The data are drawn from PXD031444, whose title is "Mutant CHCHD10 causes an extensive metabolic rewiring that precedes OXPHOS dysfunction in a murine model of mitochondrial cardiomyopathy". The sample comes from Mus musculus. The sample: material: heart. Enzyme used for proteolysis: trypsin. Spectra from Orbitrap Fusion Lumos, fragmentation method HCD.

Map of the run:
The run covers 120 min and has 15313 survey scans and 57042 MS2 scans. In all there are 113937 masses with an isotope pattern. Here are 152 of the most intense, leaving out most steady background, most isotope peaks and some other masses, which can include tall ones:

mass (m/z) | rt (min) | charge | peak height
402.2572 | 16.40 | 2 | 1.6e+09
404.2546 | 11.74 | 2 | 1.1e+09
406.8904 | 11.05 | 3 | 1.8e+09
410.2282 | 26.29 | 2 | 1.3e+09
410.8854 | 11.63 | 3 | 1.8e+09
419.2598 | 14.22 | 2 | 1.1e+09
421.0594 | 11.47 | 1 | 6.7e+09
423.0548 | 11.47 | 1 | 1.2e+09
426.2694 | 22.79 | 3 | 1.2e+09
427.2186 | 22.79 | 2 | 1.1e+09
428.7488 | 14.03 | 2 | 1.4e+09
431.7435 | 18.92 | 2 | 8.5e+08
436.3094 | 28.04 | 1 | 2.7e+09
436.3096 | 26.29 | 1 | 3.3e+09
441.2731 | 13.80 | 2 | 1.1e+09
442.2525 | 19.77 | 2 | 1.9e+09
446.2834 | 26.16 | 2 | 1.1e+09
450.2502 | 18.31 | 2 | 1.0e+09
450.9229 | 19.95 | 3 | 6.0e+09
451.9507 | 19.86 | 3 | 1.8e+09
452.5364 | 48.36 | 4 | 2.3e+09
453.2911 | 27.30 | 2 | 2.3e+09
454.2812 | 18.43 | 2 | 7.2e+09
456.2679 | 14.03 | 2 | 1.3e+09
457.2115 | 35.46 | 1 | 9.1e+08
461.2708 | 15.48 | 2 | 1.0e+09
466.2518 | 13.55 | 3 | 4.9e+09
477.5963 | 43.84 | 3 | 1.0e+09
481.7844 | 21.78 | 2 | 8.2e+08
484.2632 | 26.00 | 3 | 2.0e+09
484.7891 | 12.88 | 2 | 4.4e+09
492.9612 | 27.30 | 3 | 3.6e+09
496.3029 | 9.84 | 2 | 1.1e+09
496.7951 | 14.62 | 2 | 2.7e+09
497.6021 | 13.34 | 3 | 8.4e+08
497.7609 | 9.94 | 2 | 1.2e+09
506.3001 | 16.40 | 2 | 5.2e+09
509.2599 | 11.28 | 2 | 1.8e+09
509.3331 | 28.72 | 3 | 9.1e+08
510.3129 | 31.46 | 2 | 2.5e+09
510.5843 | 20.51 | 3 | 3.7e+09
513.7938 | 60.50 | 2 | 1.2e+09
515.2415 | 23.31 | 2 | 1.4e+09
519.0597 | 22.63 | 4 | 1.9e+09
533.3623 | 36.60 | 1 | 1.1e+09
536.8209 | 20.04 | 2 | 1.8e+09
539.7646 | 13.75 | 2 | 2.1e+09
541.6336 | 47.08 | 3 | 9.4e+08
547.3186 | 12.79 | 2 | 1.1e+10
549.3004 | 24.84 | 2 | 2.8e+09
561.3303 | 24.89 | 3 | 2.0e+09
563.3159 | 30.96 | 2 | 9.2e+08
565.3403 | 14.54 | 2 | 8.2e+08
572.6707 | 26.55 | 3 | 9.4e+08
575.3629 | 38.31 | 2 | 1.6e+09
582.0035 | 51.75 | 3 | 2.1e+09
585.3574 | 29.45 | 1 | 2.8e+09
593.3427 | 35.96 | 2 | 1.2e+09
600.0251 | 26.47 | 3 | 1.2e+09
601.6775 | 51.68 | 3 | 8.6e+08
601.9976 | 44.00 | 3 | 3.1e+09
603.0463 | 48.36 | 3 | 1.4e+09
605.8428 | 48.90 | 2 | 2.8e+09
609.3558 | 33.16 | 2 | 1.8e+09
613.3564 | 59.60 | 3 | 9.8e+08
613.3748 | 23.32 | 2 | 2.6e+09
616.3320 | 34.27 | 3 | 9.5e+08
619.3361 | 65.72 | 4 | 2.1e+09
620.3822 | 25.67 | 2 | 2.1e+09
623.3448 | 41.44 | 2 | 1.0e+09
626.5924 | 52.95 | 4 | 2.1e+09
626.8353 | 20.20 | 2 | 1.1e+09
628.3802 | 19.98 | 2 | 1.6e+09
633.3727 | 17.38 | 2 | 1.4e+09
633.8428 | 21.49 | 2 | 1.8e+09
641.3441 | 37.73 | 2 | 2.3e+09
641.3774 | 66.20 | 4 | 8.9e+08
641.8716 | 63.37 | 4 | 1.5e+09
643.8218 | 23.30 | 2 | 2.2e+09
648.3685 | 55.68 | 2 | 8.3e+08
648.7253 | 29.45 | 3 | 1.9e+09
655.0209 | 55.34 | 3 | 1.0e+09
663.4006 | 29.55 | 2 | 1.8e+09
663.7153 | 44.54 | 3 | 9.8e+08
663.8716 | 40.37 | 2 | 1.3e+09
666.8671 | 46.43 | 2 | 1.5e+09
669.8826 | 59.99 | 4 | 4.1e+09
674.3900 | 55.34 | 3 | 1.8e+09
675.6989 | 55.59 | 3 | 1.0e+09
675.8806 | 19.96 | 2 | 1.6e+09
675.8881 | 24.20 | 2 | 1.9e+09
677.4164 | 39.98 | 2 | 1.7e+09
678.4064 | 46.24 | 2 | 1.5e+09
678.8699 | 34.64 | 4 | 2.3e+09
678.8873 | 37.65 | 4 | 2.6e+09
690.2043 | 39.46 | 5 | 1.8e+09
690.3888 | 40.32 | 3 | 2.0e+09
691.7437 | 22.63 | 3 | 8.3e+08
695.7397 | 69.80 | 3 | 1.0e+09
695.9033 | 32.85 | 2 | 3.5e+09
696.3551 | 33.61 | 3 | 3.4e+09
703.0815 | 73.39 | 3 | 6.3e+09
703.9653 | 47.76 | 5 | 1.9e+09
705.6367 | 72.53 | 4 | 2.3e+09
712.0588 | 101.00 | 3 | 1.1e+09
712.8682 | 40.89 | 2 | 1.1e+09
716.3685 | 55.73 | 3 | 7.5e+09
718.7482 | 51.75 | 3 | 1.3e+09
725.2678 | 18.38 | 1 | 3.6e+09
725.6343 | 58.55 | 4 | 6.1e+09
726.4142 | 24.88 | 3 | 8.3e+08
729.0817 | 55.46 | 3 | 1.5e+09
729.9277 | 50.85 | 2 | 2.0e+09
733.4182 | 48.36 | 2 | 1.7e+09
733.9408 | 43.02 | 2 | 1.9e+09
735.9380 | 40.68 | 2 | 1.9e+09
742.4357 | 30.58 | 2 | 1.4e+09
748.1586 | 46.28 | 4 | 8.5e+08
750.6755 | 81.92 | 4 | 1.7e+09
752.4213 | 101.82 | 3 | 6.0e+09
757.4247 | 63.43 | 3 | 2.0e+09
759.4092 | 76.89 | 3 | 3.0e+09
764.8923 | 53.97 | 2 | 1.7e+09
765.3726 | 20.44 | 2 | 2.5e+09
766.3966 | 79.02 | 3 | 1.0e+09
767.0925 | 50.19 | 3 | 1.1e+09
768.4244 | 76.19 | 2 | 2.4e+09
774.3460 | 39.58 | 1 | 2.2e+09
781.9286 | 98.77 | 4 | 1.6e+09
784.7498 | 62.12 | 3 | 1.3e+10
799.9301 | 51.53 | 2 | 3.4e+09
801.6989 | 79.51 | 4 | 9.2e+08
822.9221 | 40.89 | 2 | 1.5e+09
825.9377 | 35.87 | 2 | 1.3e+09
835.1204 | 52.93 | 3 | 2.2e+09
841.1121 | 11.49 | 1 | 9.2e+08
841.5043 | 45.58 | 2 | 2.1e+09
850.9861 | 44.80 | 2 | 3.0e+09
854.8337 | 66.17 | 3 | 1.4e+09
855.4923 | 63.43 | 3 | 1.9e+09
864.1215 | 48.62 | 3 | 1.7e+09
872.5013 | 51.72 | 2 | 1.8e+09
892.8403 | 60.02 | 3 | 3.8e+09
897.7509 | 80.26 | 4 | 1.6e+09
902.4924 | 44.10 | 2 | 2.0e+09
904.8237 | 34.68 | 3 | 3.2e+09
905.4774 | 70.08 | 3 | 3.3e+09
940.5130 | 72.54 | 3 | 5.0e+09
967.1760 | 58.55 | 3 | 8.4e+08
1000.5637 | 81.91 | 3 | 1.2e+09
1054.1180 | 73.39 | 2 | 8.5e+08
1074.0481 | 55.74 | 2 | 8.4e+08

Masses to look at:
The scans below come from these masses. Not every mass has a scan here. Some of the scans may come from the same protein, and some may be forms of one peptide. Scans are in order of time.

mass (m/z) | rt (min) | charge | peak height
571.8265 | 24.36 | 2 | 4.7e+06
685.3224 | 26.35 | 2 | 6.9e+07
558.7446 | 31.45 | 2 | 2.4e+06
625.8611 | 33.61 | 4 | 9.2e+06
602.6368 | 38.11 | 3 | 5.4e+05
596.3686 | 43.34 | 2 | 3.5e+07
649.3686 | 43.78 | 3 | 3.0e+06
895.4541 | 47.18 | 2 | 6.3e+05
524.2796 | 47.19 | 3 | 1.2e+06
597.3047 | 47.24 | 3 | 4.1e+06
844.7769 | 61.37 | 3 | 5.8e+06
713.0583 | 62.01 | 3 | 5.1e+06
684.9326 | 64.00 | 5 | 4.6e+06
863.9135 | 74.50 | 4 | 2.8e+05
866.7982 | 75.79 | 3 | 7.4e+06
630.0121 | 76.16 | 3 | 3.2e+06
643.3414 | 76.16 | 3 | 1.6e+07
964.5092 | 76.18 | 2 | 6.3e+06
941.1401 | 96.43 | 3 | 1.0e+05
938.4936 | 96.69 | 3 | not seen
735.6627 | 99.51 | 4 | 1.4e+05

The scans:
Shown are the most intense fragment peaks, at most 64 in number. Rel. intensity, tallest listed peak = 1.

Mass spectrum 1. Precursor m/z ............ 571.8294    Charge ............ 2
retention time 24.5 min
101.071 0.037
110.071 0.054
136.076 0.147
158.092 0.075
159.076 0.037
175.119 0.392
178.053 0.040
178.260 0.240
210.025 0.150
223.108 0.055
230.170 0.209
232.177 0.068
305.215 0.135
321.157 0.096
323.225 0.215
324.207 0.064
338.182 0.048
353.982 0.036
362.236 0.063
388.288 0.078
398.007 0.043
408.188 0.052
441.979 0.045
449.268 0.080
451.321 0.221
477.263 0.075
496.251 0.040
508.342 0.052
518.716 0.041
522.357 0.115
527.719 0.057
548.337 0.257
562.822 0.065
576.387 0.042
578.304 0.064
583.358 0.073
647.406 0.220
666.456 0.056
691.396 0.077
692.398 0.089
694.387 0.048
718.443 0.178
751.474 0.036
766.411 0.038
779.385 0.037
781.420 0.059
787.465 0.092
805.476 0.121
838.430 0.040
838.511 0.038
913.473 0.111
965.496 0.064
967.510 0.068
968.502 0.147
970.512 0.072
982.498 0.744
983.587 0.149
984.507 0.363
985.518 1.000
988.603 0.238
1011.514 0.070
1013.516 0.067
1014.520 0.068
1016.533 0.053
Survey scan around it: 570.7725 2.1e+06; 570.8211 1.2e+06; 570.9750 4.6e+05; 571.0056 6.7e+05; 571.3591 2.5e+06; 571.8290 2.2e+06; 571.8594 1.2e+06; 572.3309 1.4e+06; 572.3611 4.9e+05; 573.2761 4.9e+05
Peaks accounted for: 175.119 [y1 +R], 338.182 [y2 +Y], 496.251 [y4 +AS], 694.387 [y6 +VV], 781.420 [y7 +S], 362.236 [b1 +(tmtpro)-G], 449.268 [b2 +S], 548.337 [b3 +V], 647.406 [b4 +V], 718.443 [b5 +A], 805.476 [b6 +S], 158.092 [y1-NH3], 321.157 [y2-NH3], 408.188 [y3-NH3], 787.465 [b6-H2O], 562.822 [precursor-H2O 2+], 136.076 [Y immonium], 305.215 [intact tag]
Putative peptide: (tmtpro)-GSVVASYR
Conf.: firm, 99%
Source protein: Deaminated glutathione amidase (Nit1, Q8VDK1)

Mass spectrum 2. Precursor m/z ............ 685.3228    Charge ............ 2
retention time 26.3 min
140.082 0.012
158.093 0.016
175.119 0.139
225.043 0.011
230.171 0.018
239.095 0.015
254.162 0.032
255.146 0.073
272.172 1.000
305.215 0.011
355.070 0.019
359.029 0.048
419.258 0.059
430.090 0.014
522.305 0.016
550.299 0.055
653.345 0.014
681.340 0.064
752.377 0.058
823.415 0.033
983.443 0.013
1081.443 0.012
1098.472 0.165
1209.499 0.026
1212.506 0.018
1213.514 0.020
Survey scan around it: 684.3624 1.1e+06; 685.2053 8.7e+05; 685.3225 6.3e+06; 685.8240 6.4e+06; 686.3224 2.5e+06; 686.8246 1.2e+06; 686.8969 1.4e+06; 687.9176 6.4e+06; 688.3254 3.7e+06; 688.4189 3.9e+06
Peaks accounted for: 175.119 [y1 +R], 272.172 [y2 +P], 419.258 [b1 +(tmtpro)-N], 550.299 [b2 +M], 681.340 [b3 +M], 752.377 [b4 +A], 823.415 [b5 +A], 983.443 [b6 +C(cam)], 1098.472 [b7 +D], 158.093 [y1-NH3], 254.162 [y2-H2O], 255.146 [y2-NH3], 1081.443 [b7-NH3], 522.305 [a2], 653.345 [a3], 305.215 [intact tag]
Putative peptide: (tmtpro)-NMMAAC(cam)DPR
Conf.: firm, 99%
Source protein: Tubulin beta-4B chain (Tubb4b, P68372) (or a close relative)

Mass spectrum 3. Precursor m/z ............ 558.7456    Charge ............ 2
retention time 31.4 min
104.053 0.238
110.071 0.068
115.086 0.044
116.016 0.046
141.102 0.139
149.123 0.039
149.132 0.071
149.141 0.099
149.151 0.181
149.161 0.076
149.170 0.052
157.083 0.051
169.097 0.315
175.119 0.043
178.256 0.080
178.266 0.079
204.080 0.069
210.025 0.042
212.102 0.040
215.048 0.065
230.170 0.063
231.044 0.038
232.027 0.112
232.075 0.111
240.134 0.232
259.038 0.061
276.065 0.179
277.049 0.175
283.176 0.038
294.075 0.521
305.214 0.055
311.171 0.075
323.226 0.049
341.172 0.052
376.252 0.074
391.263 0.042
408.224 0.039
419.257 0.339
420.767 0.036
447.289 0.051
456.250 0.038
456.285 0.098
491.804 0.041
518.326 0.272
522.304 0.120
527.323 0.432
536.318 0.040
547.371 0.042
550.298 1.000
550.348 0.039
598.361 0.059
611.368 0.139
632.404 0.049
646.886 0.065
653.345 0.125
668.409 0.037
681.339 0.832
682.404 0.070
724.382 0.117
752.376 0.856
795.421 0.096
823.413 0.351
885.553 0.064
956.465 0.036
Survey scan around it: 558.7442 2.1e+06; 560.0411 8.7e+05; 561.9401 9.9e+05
Against scan 2, the neutral mass is about 253.15 Da lighter. The peaks in common include that scan's b1, b2, b3, b4 and b5.
Peaks accounted for: 294.075 [y2 +C(cam)D], 419.257 [b1 +(tmtpro)-N], 550.298 [b2 +M], 681.339 [b3 +M], 752.376 [b4 +A], 823.413 [b5 +A], 276.065 [y2-H2O], 391.263 [a1], 522.304 [a2], 653.345 [a3], 724.382 [a4], 795.421 [a5], 204.080 [int(AC(cam)-CO)], 232.075 [int(AC(cam))], 104.053 [M immonium], 305.214 [intact tag]
Putative peptide: (tmtpro)-NMMAAC(cam)D
Conf.: good, 90%
Source protein: Tubulin beta-4B chain (Tubb4b, P68372) (or a close relative)

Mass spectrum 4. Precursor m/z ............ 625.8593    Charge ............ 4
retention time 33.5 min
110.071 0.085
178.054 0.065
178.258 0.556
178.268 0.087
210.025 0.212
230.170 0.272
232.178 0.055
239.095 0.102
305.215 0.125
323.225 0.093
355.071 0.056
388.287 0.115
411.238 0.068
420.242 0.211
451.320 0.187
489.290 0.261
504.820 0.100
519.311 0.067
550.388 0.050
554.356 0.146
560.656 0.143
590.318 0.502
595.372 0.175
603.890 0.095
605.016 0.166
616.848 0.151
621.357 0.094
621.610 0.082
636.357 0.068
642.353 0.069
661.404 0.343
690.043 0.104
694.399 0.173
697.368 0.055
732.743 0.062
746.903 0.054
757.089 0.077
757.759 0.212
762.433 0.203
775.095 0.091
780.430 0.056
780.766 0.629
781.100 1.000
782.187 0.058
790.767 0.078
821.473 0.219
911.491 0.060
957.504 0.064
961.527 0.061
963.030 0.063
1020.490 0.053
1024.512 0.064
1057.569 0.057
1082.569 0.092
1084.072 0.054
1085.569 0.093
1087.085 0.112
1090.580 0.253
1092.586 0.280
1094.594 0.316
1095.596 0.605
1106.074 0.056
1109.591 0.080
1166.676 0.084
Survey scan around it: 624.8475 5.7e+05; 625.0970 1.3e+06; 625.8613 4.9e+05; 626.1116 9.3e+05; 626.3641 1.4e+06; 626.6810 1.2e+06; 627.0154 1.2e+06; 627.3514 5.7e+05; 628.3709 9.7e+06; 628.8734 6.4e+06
Peaks accounted for: 451.320 [y1 +K(tmtpro)], 595.372 [y3 +GS], 821.473 [y5 +PE], 411.238 [y5 2+], 489.290 [y6 2+ +R], 1092.586 [y7 +D], 590.318 [y8 2+ +S], 697.368 [y10 2+ +VD], 746.903 [y11 2+ +V], 694.399 [y14 3+ +VGK(tmtpro)], 420.242 [b1 +(tmtpro)-D], 519.311 [b2 +V], 504.820 [b4 2+ +GK(tmtpro)], 554.356 [b5 2+ +V], 603.890 [b6 2+ +V], 661.404 [b7 2+ +D], 762.433 [b9 2+ +SD], 560.656 [b10 3+ +R], 621.357 [precursor-H2O 4+], 621.610 [precursor-NH3 4+], 305.215 [intact tag]
Putative peptide: (tmtpro)-DVGK(tmtpro)VVDSDRPEGSK(tmtpro)
Conf.: firm, 99%
Source protein: Cadherin-13 (Cdh13, Q9WTR5)

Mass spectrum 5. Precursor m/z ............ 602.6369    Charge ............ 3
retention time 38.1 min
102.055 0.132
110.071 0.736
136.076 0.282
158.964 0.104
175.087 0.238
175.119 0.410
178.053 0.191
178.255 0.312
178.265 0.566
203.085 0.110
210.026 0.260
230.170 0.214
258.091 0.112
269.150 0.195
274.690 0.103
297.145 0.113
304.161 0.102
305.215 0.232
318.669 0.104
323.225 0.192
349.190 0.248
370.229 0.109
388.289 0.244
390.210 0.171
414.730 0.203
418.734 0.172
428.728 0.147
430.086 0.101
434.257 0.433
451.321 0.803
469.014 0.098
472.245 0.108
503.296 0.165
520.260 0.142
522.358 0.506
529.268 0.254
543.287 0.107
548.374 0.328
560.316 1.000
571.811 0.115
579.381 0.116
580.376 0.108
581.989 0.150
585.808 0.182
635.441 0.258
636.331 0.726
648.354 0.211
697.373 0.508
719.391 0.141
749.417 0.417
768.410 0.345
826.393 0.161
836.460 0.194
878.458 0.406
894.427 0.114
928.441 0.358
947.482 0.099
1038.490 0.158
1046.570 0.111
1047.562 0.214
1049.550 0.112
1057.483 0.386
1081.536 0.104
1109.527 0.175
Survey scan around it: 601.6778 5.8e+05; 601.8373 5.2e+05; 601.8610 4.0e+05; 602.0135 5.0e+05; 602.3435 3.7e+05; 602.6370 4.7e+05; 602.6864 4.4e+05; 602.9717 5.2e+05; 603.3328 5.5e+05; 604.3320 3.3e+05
Peaks accounted for: 175.119 [y1 +R], 390.210 [y4 +GGT], 503.296 [y5 +I], 560.316 [y6 +G], 697.373 [y7 +H], 349.190 [y7 2+], 768.410 [y8 +A], 928.441 [y9 +C(cam)], 1057.483 [y10 +E], 434.257 [b1 +(tmtpro)-E], 636.331 [b2 +W(ox)], 749.417 [b3 +I], 878.458 [b4 +E], 1038.490 [b5 +C(cam)], 1109.527 [b6 +A], 543.287 [y6-NH3], 1081.536 [a6], 102.055 [E immonium], 110.071 [H immonium], 305.215 [intact tag]
Putative peptide: (tmtpro)-EW(ox)IEC(cam)AHGIGGTR
Conf.: good, 90%
Source protein: NADH dehydrogenase [ubiquinone] iron-sulfur protein 5 (Ndufs5, Q99LY9)

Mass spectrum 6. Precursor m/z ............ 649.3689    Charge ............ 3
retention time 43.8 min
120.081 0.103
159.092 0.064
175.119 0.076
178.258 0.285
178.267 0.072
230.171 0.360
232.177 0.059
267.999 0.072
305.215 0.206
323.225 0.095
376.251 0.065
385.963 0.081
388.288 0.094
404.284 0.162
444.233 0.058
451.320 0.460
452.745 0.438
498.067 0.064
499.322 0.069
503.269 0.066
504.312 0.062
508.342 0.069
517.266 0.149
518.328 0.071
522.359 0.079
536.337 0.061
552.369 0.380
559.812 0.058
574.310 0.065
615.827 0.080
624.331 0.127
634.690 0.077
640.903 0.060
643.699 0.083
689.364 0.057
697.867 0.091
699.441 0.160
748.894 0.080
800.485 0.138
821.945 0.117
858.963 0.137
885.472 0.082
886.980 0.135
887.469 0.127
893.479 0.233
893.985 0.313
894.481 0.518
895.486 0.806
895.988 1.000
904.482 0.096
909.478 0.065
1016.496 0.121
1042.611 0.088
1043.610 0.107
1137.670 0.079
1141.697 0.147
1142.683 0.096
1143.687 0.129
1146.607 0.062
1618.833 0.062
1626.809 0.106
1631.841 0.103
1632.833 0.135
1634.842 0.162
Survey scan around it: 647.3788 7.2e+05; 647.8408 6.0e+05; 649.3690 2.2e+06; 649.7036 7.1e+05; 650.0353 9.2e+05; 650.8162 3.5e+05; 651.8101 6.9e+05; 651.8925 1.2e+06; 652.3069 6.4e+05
Peaks accounted for: 451.320 [y1 +K(tmtpro)], 552.369 [y2 +T], 699.441 [y3 +F], 800.485 [y4 +T], 1042.611 [y6 +EL], 376.251 [b1 +(tmtpro)-A], 504.312 [b2 +Q], 904.482 [b5 +RED], 452.745 [b5 2+], 517.266 [b6 2+ +E], 1146.607 [b7 +L], 624.331 [b8 2+ +T], 697.867 [b9 2+ +F], 444.233 [b5-NH3 2+], 1016.496 [b6-NH3], 120.081 [F immonium], 305.215 [intact tag], 1043.610 [y6 isotope]
Putative peptide: (tmtpro)-AQREDELTFTK(tmtpro)
Conf.: firm, 99%
Source protein: 1-phosphatidylinositol 4,5-bisphosphate phosphodiesterase gamma-1 (Plcg1, Q62077)

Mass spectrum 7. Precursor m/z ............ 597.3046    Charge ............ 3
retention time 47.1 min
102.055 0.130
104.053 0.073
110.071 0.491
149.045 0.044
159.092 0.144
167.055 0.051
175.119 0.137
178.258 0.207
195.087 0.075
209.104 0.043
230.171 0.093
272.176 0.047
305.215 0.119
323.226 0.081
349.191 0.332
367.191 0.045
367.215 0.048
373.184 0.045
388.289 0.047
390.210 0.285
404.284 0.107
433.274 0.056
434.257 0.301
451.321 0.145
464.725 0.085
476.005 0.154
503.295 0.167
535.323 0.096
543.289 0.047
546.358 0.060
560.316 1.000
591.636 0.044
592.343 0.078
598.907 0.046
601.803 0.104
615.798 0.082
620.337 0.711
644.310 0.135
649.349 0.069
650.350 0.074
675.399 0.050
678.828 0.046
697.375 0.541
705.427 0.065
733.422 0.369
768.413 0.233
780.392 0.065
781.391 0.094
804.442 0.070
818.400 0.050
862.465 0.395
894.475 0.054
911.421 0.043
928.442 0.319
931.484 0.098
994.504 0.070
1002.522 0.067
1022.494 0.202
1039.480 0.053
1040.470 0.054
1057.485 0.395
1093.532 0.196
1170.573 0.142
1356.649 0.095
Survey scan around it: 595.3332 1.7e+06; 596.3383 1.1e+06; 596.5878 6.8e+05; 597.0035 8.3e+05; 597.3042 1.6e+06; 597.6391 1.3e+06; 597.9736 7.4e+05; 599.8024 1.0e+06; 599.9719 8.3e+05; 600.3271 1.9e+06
Against scan 5, the neutral mass is about 16.00 Da lighter. Shared peaks include scan 5's y4, y5, y6, y7, y7 2+, y8, y9 and y10. Moved by the same mass: scan 5's b2 to 620.337, b3 to 733.422, b4 to 862.465, b5 to 1022.494, b6 to 1093.532.
Peaks accounted for: 175.119 [y1 +R], 390.210 [y4 +GGT], 503.295 [y5 +I], 560.316 [y6 +G], 697.375 [y7 +H], 349.191 [y7 2+], 768.413 [y8 +A], 928.442 [y9 +C(cam)], 464.725 [y9 2+], 1057.485 [y10 +E], 1170.573 [y11 +I], 1356.649 [y12 +W], 678.828 [y12 2+], 434.257 [b1 +(tmtpro)-E], 620.337 [b2 +W], 733.422 [b3 +I], 862.465 [b4 +E], 1022.494 [b5 +C(cam)], 1093.532 [b6 +A], 615.798 [b7 2+ +H], 644.310 [b8 2+ +G], 373.184 [y4-NH3], 543.289 [y6-NH3], 911.421 [y9-NH3], 1039.480 [y10-H2O], 592.343 [a2], 705.427 [a3], 994.504 [a5], 195.087 [int(HG)], 209.104 [int(AH)], 102.055 [E immonium], 110.071 [H immonium], 159.092 [W immonium], 305.215 [intact tag]
Putative peptide: (tmtpro)-EWIEC(cam)AHGIGGTR
Conf.: firm, 99%
Source protein: NADH dehydrogenase [ubiquinone] iron-sulfur protein 5 (Ndufs5, Q99LY9)

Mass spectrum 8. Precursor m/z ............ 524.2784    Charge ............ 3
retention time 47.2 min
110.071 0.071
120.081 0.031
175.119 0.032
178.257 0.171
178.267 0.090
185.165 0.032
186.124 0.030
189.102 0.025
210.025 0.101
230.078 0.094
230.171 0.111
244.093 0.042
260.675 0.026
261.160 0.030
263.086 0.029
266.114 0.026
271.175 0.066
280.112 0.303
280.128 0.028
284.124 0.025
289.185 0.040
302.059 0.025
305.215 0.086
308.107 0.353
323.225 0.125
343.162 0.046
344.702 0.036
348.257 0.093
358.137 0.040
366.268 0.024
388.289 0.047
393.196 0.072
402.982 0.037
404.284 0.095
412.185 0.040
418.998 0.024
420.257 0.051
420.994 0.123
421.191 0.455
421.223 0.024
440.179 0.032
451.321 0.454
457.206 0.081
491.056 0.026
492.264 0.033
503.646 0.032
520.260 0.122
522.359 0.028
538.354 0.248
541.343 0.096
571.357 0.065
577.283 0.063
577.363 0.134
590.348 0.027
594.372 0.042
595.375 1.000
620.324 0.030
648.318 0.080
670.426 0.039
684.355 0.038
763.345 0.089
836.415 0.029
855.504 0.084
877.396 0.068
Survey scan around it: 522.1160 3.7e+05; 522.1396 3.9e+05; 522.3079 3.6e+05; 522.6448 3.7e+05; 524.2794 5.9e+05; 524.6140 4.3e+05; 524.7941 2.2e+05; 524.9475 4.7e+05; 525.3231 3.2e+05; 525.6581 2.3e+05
Peaks accounted for: 451.321 [y1 +K(tmtpro)], 538.354 [y2 +S], 595.375 [y3 +G], 308.107 [b2 +C(cam)F], 421.191 [b3 +I], 520.260 [b4 +V], 577.283 [b5 +G], 648.318 [b6 +A], 763.345 [b7 +D], 877.396 [b8 +N], 260.675 [y2-H2O 2+], 577.363 [y3-H2O], 289.185 [y3-H2O 2+], 280.112 [a2], 393.196 [a3], 492.264 [a4], 620.324 [a6], 230.078 [int(DN)], 244.093 [int(GAD)], 261.160 [int(FI)], 343.162 [int(VGAD)], 358.137 [int(GADN)], 120.081 [F immonium], 305.215 [intact tag]
Putative peptide: C(cam)FIVGADNVGSK(tmtpro)
Conf.: firm, 99%
Source protein: Large ribosomal subunit protein uL10 (Rplp0, P14869)

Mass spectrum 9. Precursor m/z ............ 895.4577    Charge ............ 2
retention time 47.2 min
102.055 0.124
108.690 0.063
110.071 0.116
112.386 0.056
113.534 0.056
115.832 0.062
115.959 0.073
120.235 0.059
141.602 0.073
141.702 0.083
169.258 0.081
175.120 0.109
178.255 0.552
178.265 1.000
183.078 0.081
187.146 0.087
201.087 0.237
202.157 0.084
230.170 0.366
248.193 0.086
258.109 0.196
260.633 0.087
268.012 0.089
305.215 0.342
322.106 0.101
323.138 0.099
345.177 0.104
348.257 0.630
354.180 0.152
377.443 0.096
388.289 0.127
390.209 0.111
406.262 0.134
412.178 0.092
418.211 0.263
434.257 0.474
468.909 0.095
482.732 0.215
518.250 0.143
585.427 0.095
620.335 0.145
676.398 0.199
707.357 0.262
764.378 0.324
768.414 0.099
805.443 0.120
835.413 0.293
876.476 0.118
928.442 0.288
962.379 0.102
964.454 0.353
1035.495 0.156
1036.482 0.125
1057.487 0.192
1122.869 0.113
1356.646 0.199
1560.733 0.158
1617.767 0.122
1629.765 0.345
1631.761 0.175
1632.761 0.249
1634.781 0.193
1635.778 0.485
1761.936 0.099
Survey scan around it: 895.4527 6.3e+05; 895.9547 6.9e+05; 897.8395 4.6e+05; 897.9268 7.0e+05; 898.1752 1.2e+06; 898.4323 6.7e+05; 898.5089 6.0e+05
Same neutral mass as scan 7, at another charge and at about the same time. Shared peaks include scan 7's b1, b2, y1, y4, y8, y9, y10 and y12.
Peaks accounted for: 175.120 [y1 +R], 390.209 [y4 +GGT], 768.414 [y8], 928.442 [y9 +C(cam)], 1057.487 [y10 +E], 1356.646 [y12 +WI], 434.257 [b1 +(tmtpro)-E], 620.335 [b2 +W], 406.262 [a1], 102.055 [E immonium], 110.071 [H immonium], 305.215 [intact tag]
Putative peptide: (tmtpro)-EWIEC(cam)AHGIGGTR
Conf.: firm, 99%
Source protein: NADH dehydrogenase [ubiquinone] iron-sulfur protein 5 (Ndufs5, Q99LY9)

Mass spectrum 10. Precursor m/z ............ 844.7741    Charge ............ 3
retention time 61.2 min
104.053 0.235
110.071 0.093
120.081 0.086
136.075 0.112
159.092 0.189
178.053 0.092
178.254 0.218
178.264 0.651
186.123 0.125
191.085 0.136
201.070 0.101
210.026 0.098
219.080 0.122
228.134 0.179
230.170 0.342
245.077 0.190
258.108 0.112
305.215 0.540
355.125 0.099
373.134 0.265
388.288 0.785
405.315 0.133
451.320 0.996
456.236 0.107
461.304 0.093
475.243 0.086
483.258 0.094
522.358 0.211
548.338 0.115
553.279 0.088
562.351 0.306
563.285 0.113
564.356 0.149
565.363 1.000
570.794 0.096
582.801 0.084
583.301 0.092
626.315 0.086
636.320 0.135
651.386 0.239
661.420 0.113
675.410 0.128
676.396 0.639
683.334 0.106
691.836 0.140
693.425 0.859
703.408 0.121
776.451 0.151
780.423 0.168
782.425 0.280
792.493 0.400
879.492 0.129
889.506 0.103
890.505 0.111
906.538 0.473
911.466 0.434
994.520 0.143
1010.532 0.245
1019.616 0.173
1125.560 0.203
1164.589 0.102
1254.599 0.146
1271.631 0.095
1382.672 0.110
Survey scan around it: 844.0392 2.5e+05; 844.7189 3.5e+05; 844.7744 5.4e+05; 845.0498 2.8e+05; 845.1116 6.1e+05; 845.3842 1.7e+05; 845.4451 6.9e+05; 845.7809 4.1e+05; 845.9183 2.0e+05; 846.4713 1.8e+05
Peaks accounted for: 451.320 [y1 +K(tmtpro)], 565.363 [y2 +N], 693.425 [y3 +Q], 792.493 [y4 +V], 906.538 [y5 +N], 1019.616 [y6 +L], 219.080 [b2 +MS], 782.425 [b4 +MK(tmtpro)], 911.466 [b5 +E], 456.236 [b5 2+], 1010.532 [b6 +V], 1125.560 [b7 +D], 563.285 [b7 2+], 1254.599 [b8 +E], 1382.672 [b9 +Q], 691.836 [b9 2+], 548.338 [y2-NH3], 675.410 [y3-H2O], 676.396 [y3-NH3], 889.506 [y5-NH3], 201.070 [b2-H2O], 191.085 [a2], 228.134 [int(LN)], 245.077 [int(DE)], 258.108 [int(EQ)], 355.125 [int(DEQ-H2O)], 373.134 [int(DEQ)], 562.351 [int(K(tmtpro)E)], 651.386 [int(SMK(tmtpro))], 661.420 [int(K(tmtpro)EV)], 776.451 [int(K(tmtpro)EVD)], 780.423 [int(SMK(tmtpro)E)], 104.053 [M immonium], 305.215 [intact tag], 890.505 [y5-NH3 isotope]
Putative peptide: MSMK(tmtpro)EVDEQMLNVQNK(tmtpro)
Conf.: firm, 99%
Source protein: Tubulin beta-4B chain (Tubb4b, P68372) (or a close relative)

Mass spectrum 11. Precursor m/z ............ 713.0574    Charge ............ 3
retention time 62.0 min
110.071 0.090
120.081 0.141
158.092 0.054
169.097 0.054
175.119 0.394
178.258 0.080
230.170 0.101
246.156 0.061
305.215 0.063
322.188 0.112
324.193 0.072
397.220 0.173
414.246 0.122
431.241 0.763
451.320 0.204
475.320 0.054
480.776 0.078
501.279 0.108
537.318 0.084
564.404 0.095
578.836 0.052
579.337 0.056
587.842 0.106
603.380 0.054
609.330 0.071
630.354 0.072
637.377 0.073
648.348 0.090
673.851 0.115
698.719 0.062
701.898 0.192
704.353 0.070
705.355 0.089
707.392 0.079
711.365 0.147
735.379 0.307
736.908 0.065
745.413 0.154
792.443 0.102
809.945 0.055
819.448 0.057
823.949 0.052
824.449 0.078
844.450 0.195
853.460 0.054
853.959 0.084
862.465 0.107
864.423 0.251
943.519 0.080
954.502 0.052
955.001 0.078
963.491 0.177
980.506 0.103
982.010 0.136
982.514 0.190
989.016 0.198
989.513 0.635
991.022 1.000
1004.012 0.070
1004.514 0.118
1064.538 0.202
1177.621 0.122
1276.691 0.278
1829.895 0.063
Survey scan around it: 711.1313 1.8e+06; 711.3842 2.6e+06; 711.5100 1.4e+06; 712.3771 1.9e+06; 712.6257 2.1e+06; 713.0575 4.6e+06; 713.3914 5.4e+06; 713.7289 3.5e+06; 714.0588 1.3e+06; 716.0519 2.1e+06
Peaks accounted for: 175.119 [y1 +R], 246.156 [y2 +A], 414.246 [y4 +PA], 501.279 [y5 +S], 648.348 [y6 +F], 735.379 [y7 +S], 864.423 [y8 +E], 963.491 [y9 +V], 1064.538 [y10 +T], 1177.621 [y11 +L], 1276.691 [y12 +V], 823.949 [y15 2+ +RVD], 324.193 [b3 2+ +(tmtpro)-GER], 431.241 [b5 2+ +VD], 480.776 [b6 2+ +V], 537.318 [b7 2+ +L], 587.842 [b8 2+ +T], 637.377 [b9 2+ +V], 701.898 [b10 2+ +E], 745.413 [b11 2+ +S], 862.465 [b13 2+ +FS], 158.092 [y1-NH3], 397.220 [y4-NH3], 630.354 [b3-NH3], 844.450 [b5-NH3], 943.519 [b6-NH3], 578.836 [b8-H2O 2+], 809.945 [b12-H2O 2+], 853.460 [b13-H2O 2+], 169.097 [int(PA)], 120.081 [F immonium], 305.215 [intact tag], 579.337 [b8-H2O 2+ isotope], 824.449 [y15 2+ isotope], 853.959 [b13-H2O 2+ isotope]
Putative peptide: (tmtpro)-GERVDVLTVESFSPAAR
Conf.: firm, 99%
Source protein: Kelch-like protein 31 (Klhl31, Q8BWA5)

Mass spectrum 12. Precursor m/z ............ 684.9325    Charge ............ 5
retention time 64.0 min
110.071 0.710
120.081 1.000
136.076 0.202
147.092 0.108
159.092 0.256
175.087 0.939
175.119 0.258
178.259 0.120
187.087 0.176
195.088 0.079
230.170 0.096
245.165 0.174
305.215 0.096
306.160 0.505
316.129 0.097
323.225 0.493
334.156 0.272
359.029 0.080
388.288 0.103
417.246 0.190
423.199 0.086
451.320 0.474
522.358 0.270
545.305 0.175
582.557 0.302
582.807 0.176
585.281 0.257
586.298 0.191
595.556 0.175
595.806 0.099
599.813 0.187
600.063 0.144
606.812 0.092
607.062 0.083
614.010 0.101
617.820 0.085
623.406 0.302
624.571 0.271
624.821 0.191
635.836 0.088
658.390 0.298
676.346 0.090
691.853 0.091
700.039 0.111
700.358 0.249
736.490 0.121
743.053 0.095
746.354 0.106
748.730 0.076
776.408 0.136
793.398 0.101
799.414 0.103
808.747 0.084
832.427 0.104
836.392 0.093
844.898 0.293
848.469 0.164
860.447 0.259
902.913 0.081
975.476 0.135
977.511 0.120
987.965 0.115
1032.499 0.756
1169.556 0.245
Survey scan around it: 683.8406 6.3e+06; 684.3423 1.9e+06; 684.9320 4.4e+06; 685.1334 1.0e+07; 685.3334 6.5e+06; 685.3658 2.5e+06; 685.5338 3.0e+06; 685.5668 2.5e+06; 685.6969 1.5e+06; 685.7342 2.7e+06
Peaks accounted for: 175.119 [y1 +R], 417.246 [y3 +LE], 545.305 [y4 +Q], 658.390 [y5 +L], 860.447 [y7 +SD], 975.476 [y8 +D], 1032.499 [y9 +G], 1169.556 [y10 +H], 585.281 [y10 2+], 844.898 [y15 2+], 836.392 [y15-NH3 2+], 848.469 [b4-H2O], 423.199 [int(HGID)], 110.071 [H immonium], 120.081 [F immonium], 136.076 [Y immonium], 159.092 [W immonium], 305.215 [intact tag]
Putative peptide: (tmtpro)-FWEVISDEHGIDPTGTYHGDSDLQLER
Conf.: good, 90%
Source protein: Tubulin beta-4B chain (Tubb4b, P68372) (or a close relative)

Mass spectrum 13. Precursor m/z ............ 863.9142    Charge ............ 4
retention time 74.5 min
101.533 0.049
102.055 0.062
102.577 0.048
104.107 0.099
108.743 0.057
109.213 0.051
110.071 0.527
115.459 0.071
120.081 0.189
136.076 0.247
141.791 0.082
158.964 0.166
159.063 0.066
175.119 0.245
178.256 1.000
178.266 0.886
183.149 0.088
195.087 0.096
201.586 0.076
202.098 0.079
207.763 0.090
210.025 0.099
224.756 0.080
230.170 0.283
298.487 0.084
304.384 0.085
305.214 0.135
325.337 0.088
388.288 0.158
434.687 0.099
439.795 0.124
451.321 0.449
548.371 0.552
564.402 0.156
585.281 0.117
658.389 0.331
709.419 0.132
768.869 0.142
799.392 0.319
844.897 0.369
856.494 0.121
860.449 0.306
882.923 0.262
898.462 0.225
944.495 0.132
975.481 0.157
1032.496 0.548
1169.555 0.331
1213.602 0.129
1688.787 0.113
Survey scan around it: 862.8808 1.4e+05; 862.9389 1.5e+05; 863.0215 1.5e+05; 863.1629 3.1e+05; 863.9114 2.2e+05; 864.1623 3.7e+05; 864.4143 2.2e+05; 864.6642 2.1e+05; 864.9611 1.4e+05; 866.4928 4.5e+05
Peaks accounted for: 175.119 [y1 +R], 658.389 [y5], 860.449 [y7 +SD], 975.481 [y8 +D], 1032.496 [y9 +G], 1169.555 [y10 +H], 585.281 [y10 2+], 1688.787 [y15], 844.897 [y15 2+], 799.392 [b3 +(tmtpro)-FW(diox)E], 898.462 [b4 +V], 1213.602 [b7 +ISD], 768.869 [b10 2+ +EHG], 882.923 [b12 2+ +ID], 195.087 [int(HG)], 102.055 [E immonium], 110.071 [H immonium], 120.081 [F immonium], 136.076 [Y immonium], 305.214 [intact tag]
Putative peptide: (tmtpro)-FW(diox)EVISDEHGIDPTGTYHGDSDLQLER
Conf.: tentative, 40%
Other candidates: something else, tentative, 60%
Source protein: Tubulin beta-4B chain (Tubb4b, P68372) (or a close relative), if the peptide is right

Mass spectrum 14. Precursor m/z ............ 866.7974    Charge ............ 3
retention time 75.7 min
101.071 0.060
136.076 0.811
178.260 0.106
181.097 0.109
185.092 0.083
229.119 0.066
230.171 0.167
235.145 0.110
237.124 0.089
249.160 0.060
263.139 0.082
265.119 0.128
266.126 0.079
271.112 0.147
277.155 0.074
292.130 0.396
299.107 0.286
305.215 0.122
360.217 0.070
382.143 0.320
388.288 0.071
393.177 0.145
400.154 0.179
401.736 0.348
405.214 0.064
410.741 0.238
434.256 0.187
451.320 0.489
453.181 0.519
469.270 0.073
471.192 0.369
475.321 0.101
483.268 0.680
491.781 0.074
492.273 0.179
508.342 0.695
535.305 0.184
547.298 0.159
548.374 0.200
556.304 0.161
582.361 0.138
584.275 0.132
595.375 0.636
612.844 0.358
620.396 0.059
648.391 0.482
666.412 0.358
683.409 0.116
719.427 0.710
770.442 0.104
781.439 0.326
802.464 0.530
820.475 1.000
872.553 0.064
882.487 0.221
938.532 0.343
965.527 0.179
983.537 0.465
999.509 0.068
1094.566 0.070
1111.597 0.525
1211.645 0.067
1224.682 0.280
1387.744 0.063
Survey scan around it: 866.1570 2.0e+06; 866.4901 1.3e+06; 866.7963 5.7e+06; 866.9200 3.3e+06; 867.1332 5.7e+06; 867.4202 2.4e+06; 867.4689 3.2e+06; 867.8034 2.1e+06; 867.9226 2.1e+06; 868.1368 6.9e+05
Peaks accounted for: 451.320 [y1 +K(tmtpro)], 508.342 [y2 +G], 595.375 [y3 +S], 666.412 [y4 +A], 781.439 [y5 +D], 882.487 [y6 +T], 492.273 [y7 2+ +T], 1211.645 [y9 +VE], 434.256 [b1 +(tmtpro)-E], 535.305 [b2 +T], 648.391 [b3 +I], 719.427 [b4 +A], 820.475 [b5 +T], 983.537 [b6 +Y], 1111.597 [b7 +Q], 1224.682 [b8 +L], 1387.744 [b9 +Y], 483.268 [y7-H2O 2+], 802.464 [b5-H2O], 965.527 [b6-H2O], 1094.566 [b7-NH3], 620.396 [a3], 229.119 [int(VE)], 235.145 [int(YV-CO)], 237.124 [int(TY-CO)], 249.160 [int(LY-CO)], 263.139 [int(YV)], 265.119 [int(TY)], 277.155 [int(LY)], 292.130 [int(YQ)], 393.177 [int(TYQ)], 405.214 [int(YQL)], 101.071 [Q immonium], 136.076 [Y immonium], 305.215 [intact tag]
Putative peptide: (tmtpro)-ETIATYQLYVETTDASGK(tmtpro)
Conf.: firm, 99%
Source protein: Cadherin-13 (Cdh13, Q9WTR5)

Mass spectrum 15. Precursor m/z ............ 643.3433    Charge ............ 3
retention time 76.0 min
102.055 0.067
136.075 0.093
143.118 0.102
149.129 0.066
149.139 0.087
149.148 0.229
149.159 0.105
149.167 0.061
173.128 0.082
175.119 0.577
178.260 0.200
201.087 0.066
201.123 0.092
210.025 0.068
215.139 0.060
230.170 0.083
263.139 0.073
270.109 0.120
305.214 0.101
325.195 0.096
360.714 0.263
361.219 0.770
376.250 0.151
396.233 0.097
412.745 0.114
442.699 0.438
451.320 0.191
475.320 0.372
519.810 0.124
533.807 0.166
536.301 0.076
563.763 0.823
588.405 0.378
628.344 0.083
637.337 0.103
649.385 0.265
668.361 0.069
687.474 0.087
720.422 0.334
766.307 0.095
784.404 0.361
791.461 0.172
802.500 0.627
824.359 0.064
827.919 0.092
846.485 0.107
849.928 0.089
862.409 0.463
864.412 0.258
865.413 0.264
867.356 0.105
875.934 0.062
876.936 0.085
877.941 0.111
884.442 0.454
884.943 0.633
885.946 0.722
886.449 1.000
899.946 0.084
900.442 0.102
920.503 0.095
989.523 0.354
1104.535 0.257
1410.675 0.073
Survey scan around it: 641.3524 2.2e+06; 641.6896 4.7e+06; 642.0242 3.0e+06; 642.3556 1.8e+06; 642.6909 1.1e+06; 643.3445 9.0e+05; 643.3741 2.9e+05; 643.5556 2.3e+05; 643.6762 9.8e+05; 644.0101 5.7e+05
Peaks accounted for: 175.119 [y1 +R], 361.219 [y3 +SV], 862.409 [y8], 563.763 [y10 2+ +LE(na)], 376.250 [b1 +(tmtpro)-A], 475.320 [b2 +V], 588.405 [b3 +L], 687.474 [b4 +V], 802.500 [b5 +D], 637.337 [precursor-H2O 3+], 305.214 [intact tag]
Putative peptide: (tmtpro)-AVLVDLEPGTMDSVR with a sodium ion in place of a proton (+21.982 Da) (unlocalised)
Conf.: good, 90%
Source protein: Tubulin beta-4B chain (Tubb4b, P68372) (or a close relative)

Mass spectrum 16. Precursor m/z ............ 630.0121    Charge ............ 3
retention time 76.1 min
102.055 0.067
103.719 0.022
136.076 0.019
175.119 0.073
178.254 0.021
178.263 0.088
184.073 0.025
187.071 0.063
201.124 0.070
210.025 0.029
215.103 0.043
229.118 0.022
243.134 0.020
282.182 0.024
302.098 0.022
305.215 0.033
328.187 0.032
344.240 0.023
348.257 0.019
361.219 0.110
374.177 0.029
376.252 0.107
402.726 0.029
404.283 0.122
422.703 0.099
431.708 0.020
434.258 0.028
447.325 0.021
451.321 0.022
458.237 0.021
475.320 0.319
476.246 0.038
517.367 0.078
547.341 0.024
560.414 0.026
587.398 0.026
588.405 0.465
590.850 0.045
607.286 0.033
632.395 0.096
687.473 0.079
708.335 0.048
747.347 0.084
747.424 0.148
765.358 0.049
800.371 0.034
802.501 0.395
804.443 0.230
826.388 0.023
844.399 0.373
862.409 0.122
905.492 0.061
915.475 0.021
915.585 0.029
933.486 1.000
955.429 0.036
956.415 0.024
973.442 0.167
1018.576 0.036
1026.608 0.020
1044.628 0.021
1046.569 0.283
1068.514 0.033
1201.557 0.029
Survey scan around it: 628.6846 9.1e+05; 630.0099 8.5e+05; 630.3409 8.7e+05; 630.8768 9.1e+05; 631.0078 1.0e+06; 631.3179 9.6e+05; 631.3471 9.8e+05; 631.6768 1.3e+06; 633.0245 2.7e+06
Peaks accounted for: none made
Putative peptide: none found

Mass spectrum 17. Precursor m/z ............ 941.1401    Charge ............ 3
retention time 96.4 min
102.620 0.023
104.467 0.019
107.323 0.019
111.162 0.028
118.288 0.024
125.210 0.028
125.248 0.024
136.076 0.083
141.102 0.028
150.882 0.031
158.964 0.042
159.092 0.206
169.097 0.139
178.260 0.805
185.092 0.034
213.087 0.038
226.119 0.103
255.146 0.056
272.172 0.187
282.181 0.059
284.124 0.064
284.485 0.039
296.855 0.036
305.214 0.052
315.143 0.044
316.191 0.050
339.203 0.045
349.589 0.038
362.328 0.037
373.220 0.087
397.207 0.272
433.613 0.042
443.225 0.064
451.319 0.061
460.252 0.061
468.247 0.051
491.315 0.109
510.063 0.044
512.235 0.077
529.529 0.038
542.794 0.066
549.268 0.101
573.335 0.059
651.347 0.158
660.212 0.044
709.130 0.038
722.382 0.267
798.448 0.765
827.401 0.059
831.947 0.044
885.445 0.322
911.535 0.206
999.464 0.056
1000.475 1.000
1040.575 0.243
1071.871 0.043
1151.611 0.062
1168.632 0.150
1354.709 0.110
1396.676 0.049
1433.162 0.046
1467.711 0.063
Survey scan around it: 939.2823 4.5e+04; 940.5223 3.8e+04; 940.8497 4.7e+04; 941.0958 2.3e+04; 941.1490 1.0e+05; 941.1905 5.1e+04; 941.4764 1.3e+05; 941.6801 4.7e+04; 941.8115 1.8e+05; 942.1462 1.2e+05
Peaks accounted for: 272.172 [y2 +PR], 373.220 [y3 +T], 460.252 [y4 +S], 573.335 [y5 +L], 798.448 [y7 +PQ], 911.535 [y8 +L], 1040.575 [y9 +E], 1168.632 [y10 +Q], 1354.709 [y11 +W], 491.315 [b2 +(tmtpro)-SV], 651.347 [b3 +C(cam)], 722.382 [b4 +A], 885.445 [b5 +Y], 1000.475 [b6 +D], 1396.676 [b10], 1467.711 [b11 +A], 255.146 [y2-NH3], 443.225 [y4-NH3], 1151.611 [y10-NH3], 141.102 [int(PA-CO)], 169.097 [int(PA)], 185.092 [int(DP-CO)], 213.087 [int(DP)], 226.119 [int(PQ)], 282.181 [int(PAL)], 284.124 [int(DPA)], 315.143 [int(WQ)], 339.203 [int(LPQ)], 397.207 [int(DPAL)], 468.247 [int(QELP)], 136.076 [Y immonium], 159.092 [W immonium], 305.214 [intact tag]
Putative peptide: (tmtpro)-SVC(cam)AYDPALDAWQELPQLSTPR
Conf.: good, 90%
Source protein: Kelch-like protein 31 (Klhl31, Q8BWA5)

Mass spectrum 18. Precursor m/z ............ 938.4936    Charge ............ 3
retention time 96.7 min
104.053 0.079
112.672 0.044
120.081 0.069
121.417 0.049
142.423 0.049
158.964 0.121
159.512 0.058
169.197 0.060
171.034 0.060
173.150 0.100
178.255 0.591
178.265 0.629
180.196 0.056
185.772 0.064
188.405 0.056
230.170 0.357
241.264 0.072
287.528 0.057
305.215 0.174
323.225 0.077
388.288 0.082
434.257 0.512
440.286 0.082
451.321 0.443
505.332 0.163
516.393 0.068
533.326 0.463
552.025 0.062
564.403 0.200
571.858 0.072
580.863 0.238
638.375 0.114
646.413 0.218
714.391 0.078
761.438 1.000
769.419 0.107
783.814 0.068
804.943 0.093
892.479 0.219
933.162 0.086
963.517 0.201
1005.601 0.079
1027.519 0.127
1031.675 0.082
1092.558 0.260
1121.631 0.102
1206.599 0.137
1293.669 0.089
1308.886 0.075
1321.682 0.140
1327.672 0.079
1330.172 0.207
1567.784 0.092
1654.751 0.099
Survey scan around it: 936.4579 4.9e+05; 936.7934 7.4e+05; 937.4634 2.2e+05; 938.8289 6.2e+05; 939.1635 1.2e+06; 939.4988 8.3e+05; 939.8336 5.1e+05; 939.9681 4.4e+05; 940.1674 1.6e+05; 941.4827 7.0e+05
Peaks accounted for: none made
Putative peptide: unknown

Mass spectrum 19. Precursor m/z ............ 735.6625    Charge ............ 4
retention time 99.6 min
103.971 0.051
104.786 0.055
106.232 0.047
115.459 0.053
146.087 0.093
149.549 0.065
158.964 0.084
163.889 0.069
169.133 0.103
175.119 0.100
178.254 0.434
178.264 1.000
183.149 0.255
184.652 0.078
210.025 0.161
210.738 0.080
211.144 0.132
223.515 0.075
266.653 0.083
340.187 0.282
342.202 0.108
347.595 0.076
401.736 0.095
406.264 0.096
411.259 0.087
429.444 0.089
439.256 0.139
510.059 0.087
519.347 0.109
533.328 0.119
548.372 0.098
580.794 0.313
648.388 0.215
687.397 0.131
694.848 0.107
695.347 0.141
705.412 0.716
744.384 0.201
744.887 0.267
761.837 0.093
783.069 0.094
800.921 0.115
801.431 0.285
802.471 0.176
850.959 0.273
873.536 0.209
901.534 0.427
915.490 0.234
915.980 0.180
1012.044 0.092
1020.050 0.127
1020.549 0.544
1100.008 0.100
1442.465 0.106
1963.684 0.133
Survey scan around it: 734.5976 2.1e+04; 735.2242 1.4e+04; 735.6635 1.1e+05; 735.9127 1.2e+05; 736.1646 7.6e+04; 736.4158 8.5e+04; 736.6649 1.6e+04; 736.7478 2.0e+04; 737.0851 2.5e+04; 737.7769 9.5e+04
Peaks accounted for: 175.119 [y1 +R], 401.736 [y6 2+], 580.794 [y9 2+ +QN(deam)D], 694.848 [y11 2+ +ID], 744.384 [y12 2+ +V], 800.921 [y13 2+ +I], 1020.050 [y17 2+], 406.264 [b1 +(tmtpro)-T], 519.347 [b2 +L], 648.388 [b3 +E], 705.412 [b4 +G], 802.471 [b5 +P], 901.534 [b6 +V], 687.397 [b4-H2O], 873.536 [a6], 340.187 [int(PLE)], 342.202 [int(LEV)], 439.256 [int(VPLE)], 695.347 [y11 2+ isotope], 744.887 [y12 2+ isotope]
Putative peptide: (tmtpro)-TLEGPVPLEVIVIDQN(deam)DNRPIFR
Conf.: tentative, 55%
Other candidates: (tmtpro)-TLEGPVPLEVIVIDQ(deam)NDNRPIFR, speculative, 35%; (tmtpro)-TLEGPVPLEVIVIDQNDN(deam)RPIFR, speculative, 10%
Same sequence; the site is what is uncertain.
Source protein: Cadherin-13 (Cdh13, Q9WTR5)

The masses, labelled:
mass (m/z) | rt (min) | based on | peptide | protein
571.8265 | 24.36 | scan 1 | (tmtpro)-GSVVASYR | Nit1
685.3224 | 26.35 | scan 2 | (tmtpro)-NMMAAC(cam)DPR | Tubb4b (or a close relative)
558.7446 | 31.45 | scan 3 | (tmtpro)-NMMAAC(cam)D | Tubb4b (or a close relative)
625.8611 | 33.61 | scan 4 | (tmtpro)-DVGK(tmtpro)VVDSDRPEGSK(tmtpro) | Cdh13
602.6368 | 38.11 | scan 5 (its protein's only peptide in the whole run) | (tmtpro)-EW(ox)IEC(cam)AHGIGGTR | Ndufs5 (rests on one peptide)
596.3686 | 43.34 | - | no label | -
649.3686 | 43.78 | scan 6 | (tmtpro)-AQREDELTFTK(tmtpro) | Plcg1
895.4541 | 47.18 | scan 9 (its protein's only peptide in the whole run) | (tmtpro)-EWIEC(cam)AHGIGGTR | Ndufs5 (rests on one peptide)
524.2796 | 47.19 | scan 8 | C(cam)FIVGADNVGSK(tmtpro) | Rplp0
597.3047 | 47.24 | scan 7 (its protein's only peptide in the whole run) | (tmtpro)-EWIEC(cam)AHGIGGTR | Ndufs5 (rests on one peptide)
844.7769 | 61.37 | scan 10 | MSMK(tmtpro)EVDEQMLNVQNK(tmtpro) | Tubb4b (or a close relative)
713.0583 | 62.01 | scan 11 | (tmtpro)-GERVDVLTVESFSPAAR | Klhl31
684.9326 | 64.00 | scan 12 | (tmtpro)-FWEVISDEHGIDPTGTYHGDSDLQLER | Tubb4b (or a close relative)
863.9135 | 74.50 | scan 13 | (tmtpro)-FW(diox)EVISDEHGIDPTGTYHGDSDLQLER (only a guess) | Tubb4b (or a close relative), if the peptide is right
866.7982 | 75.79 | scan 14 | (tmtpro)-ETIATYQLYVETTDASGK(tmtpro) | Cdh13
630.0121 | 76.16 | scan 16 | no label | -
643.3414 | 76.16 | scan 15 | (tmtpro)-AVLVDLEPGTMDSVR and a sodium ion in place of a proton (+21.982 Da), position not fixed by the fragments | Tubb4b (or a close relative)
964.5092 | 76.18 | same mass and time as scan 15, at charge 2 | (tmtpro)-AVLVDLEPGTMDSVR, carrying a sodium ion in place of a proton (+21.982 Da) at an undetermined site | Tubb4b (or a close relative)
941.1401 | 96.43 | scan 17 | (tmtpro)-SVC(cam)AYDPALDAWQELPQLSTPR | Klhl31
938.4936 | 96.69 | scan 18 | no label | -
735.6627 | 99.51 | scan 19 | (tmtpro)-TLEGPVPLEVIVIDQN(deam)DNRPIFR (site uncertain) | Cdh13

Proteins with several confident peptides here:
- Scans 2, 3, 10, 12 and 15: 5 peptides of Tubulin beta-4B chain (Tubb4b, P68372). These scans cover residues 20-46, 63-77, 298-306 and 321-336 of its 445 residues. Each could also come from a close relative. Scan 13 may belong here too.
- Scans 4, 14 and 19: 3 peptides of Cadherin-13 (Cdh13, Q9WTR5). These scans cover residues 158-172 and 206-246 of its 714 residues.
- Scans 11 and 17: 2 peptides of Kelch-like protein 31 (Klhl31, Q8BWA5). These scans cover residues 482-503 and 527-543 of its 634 residues.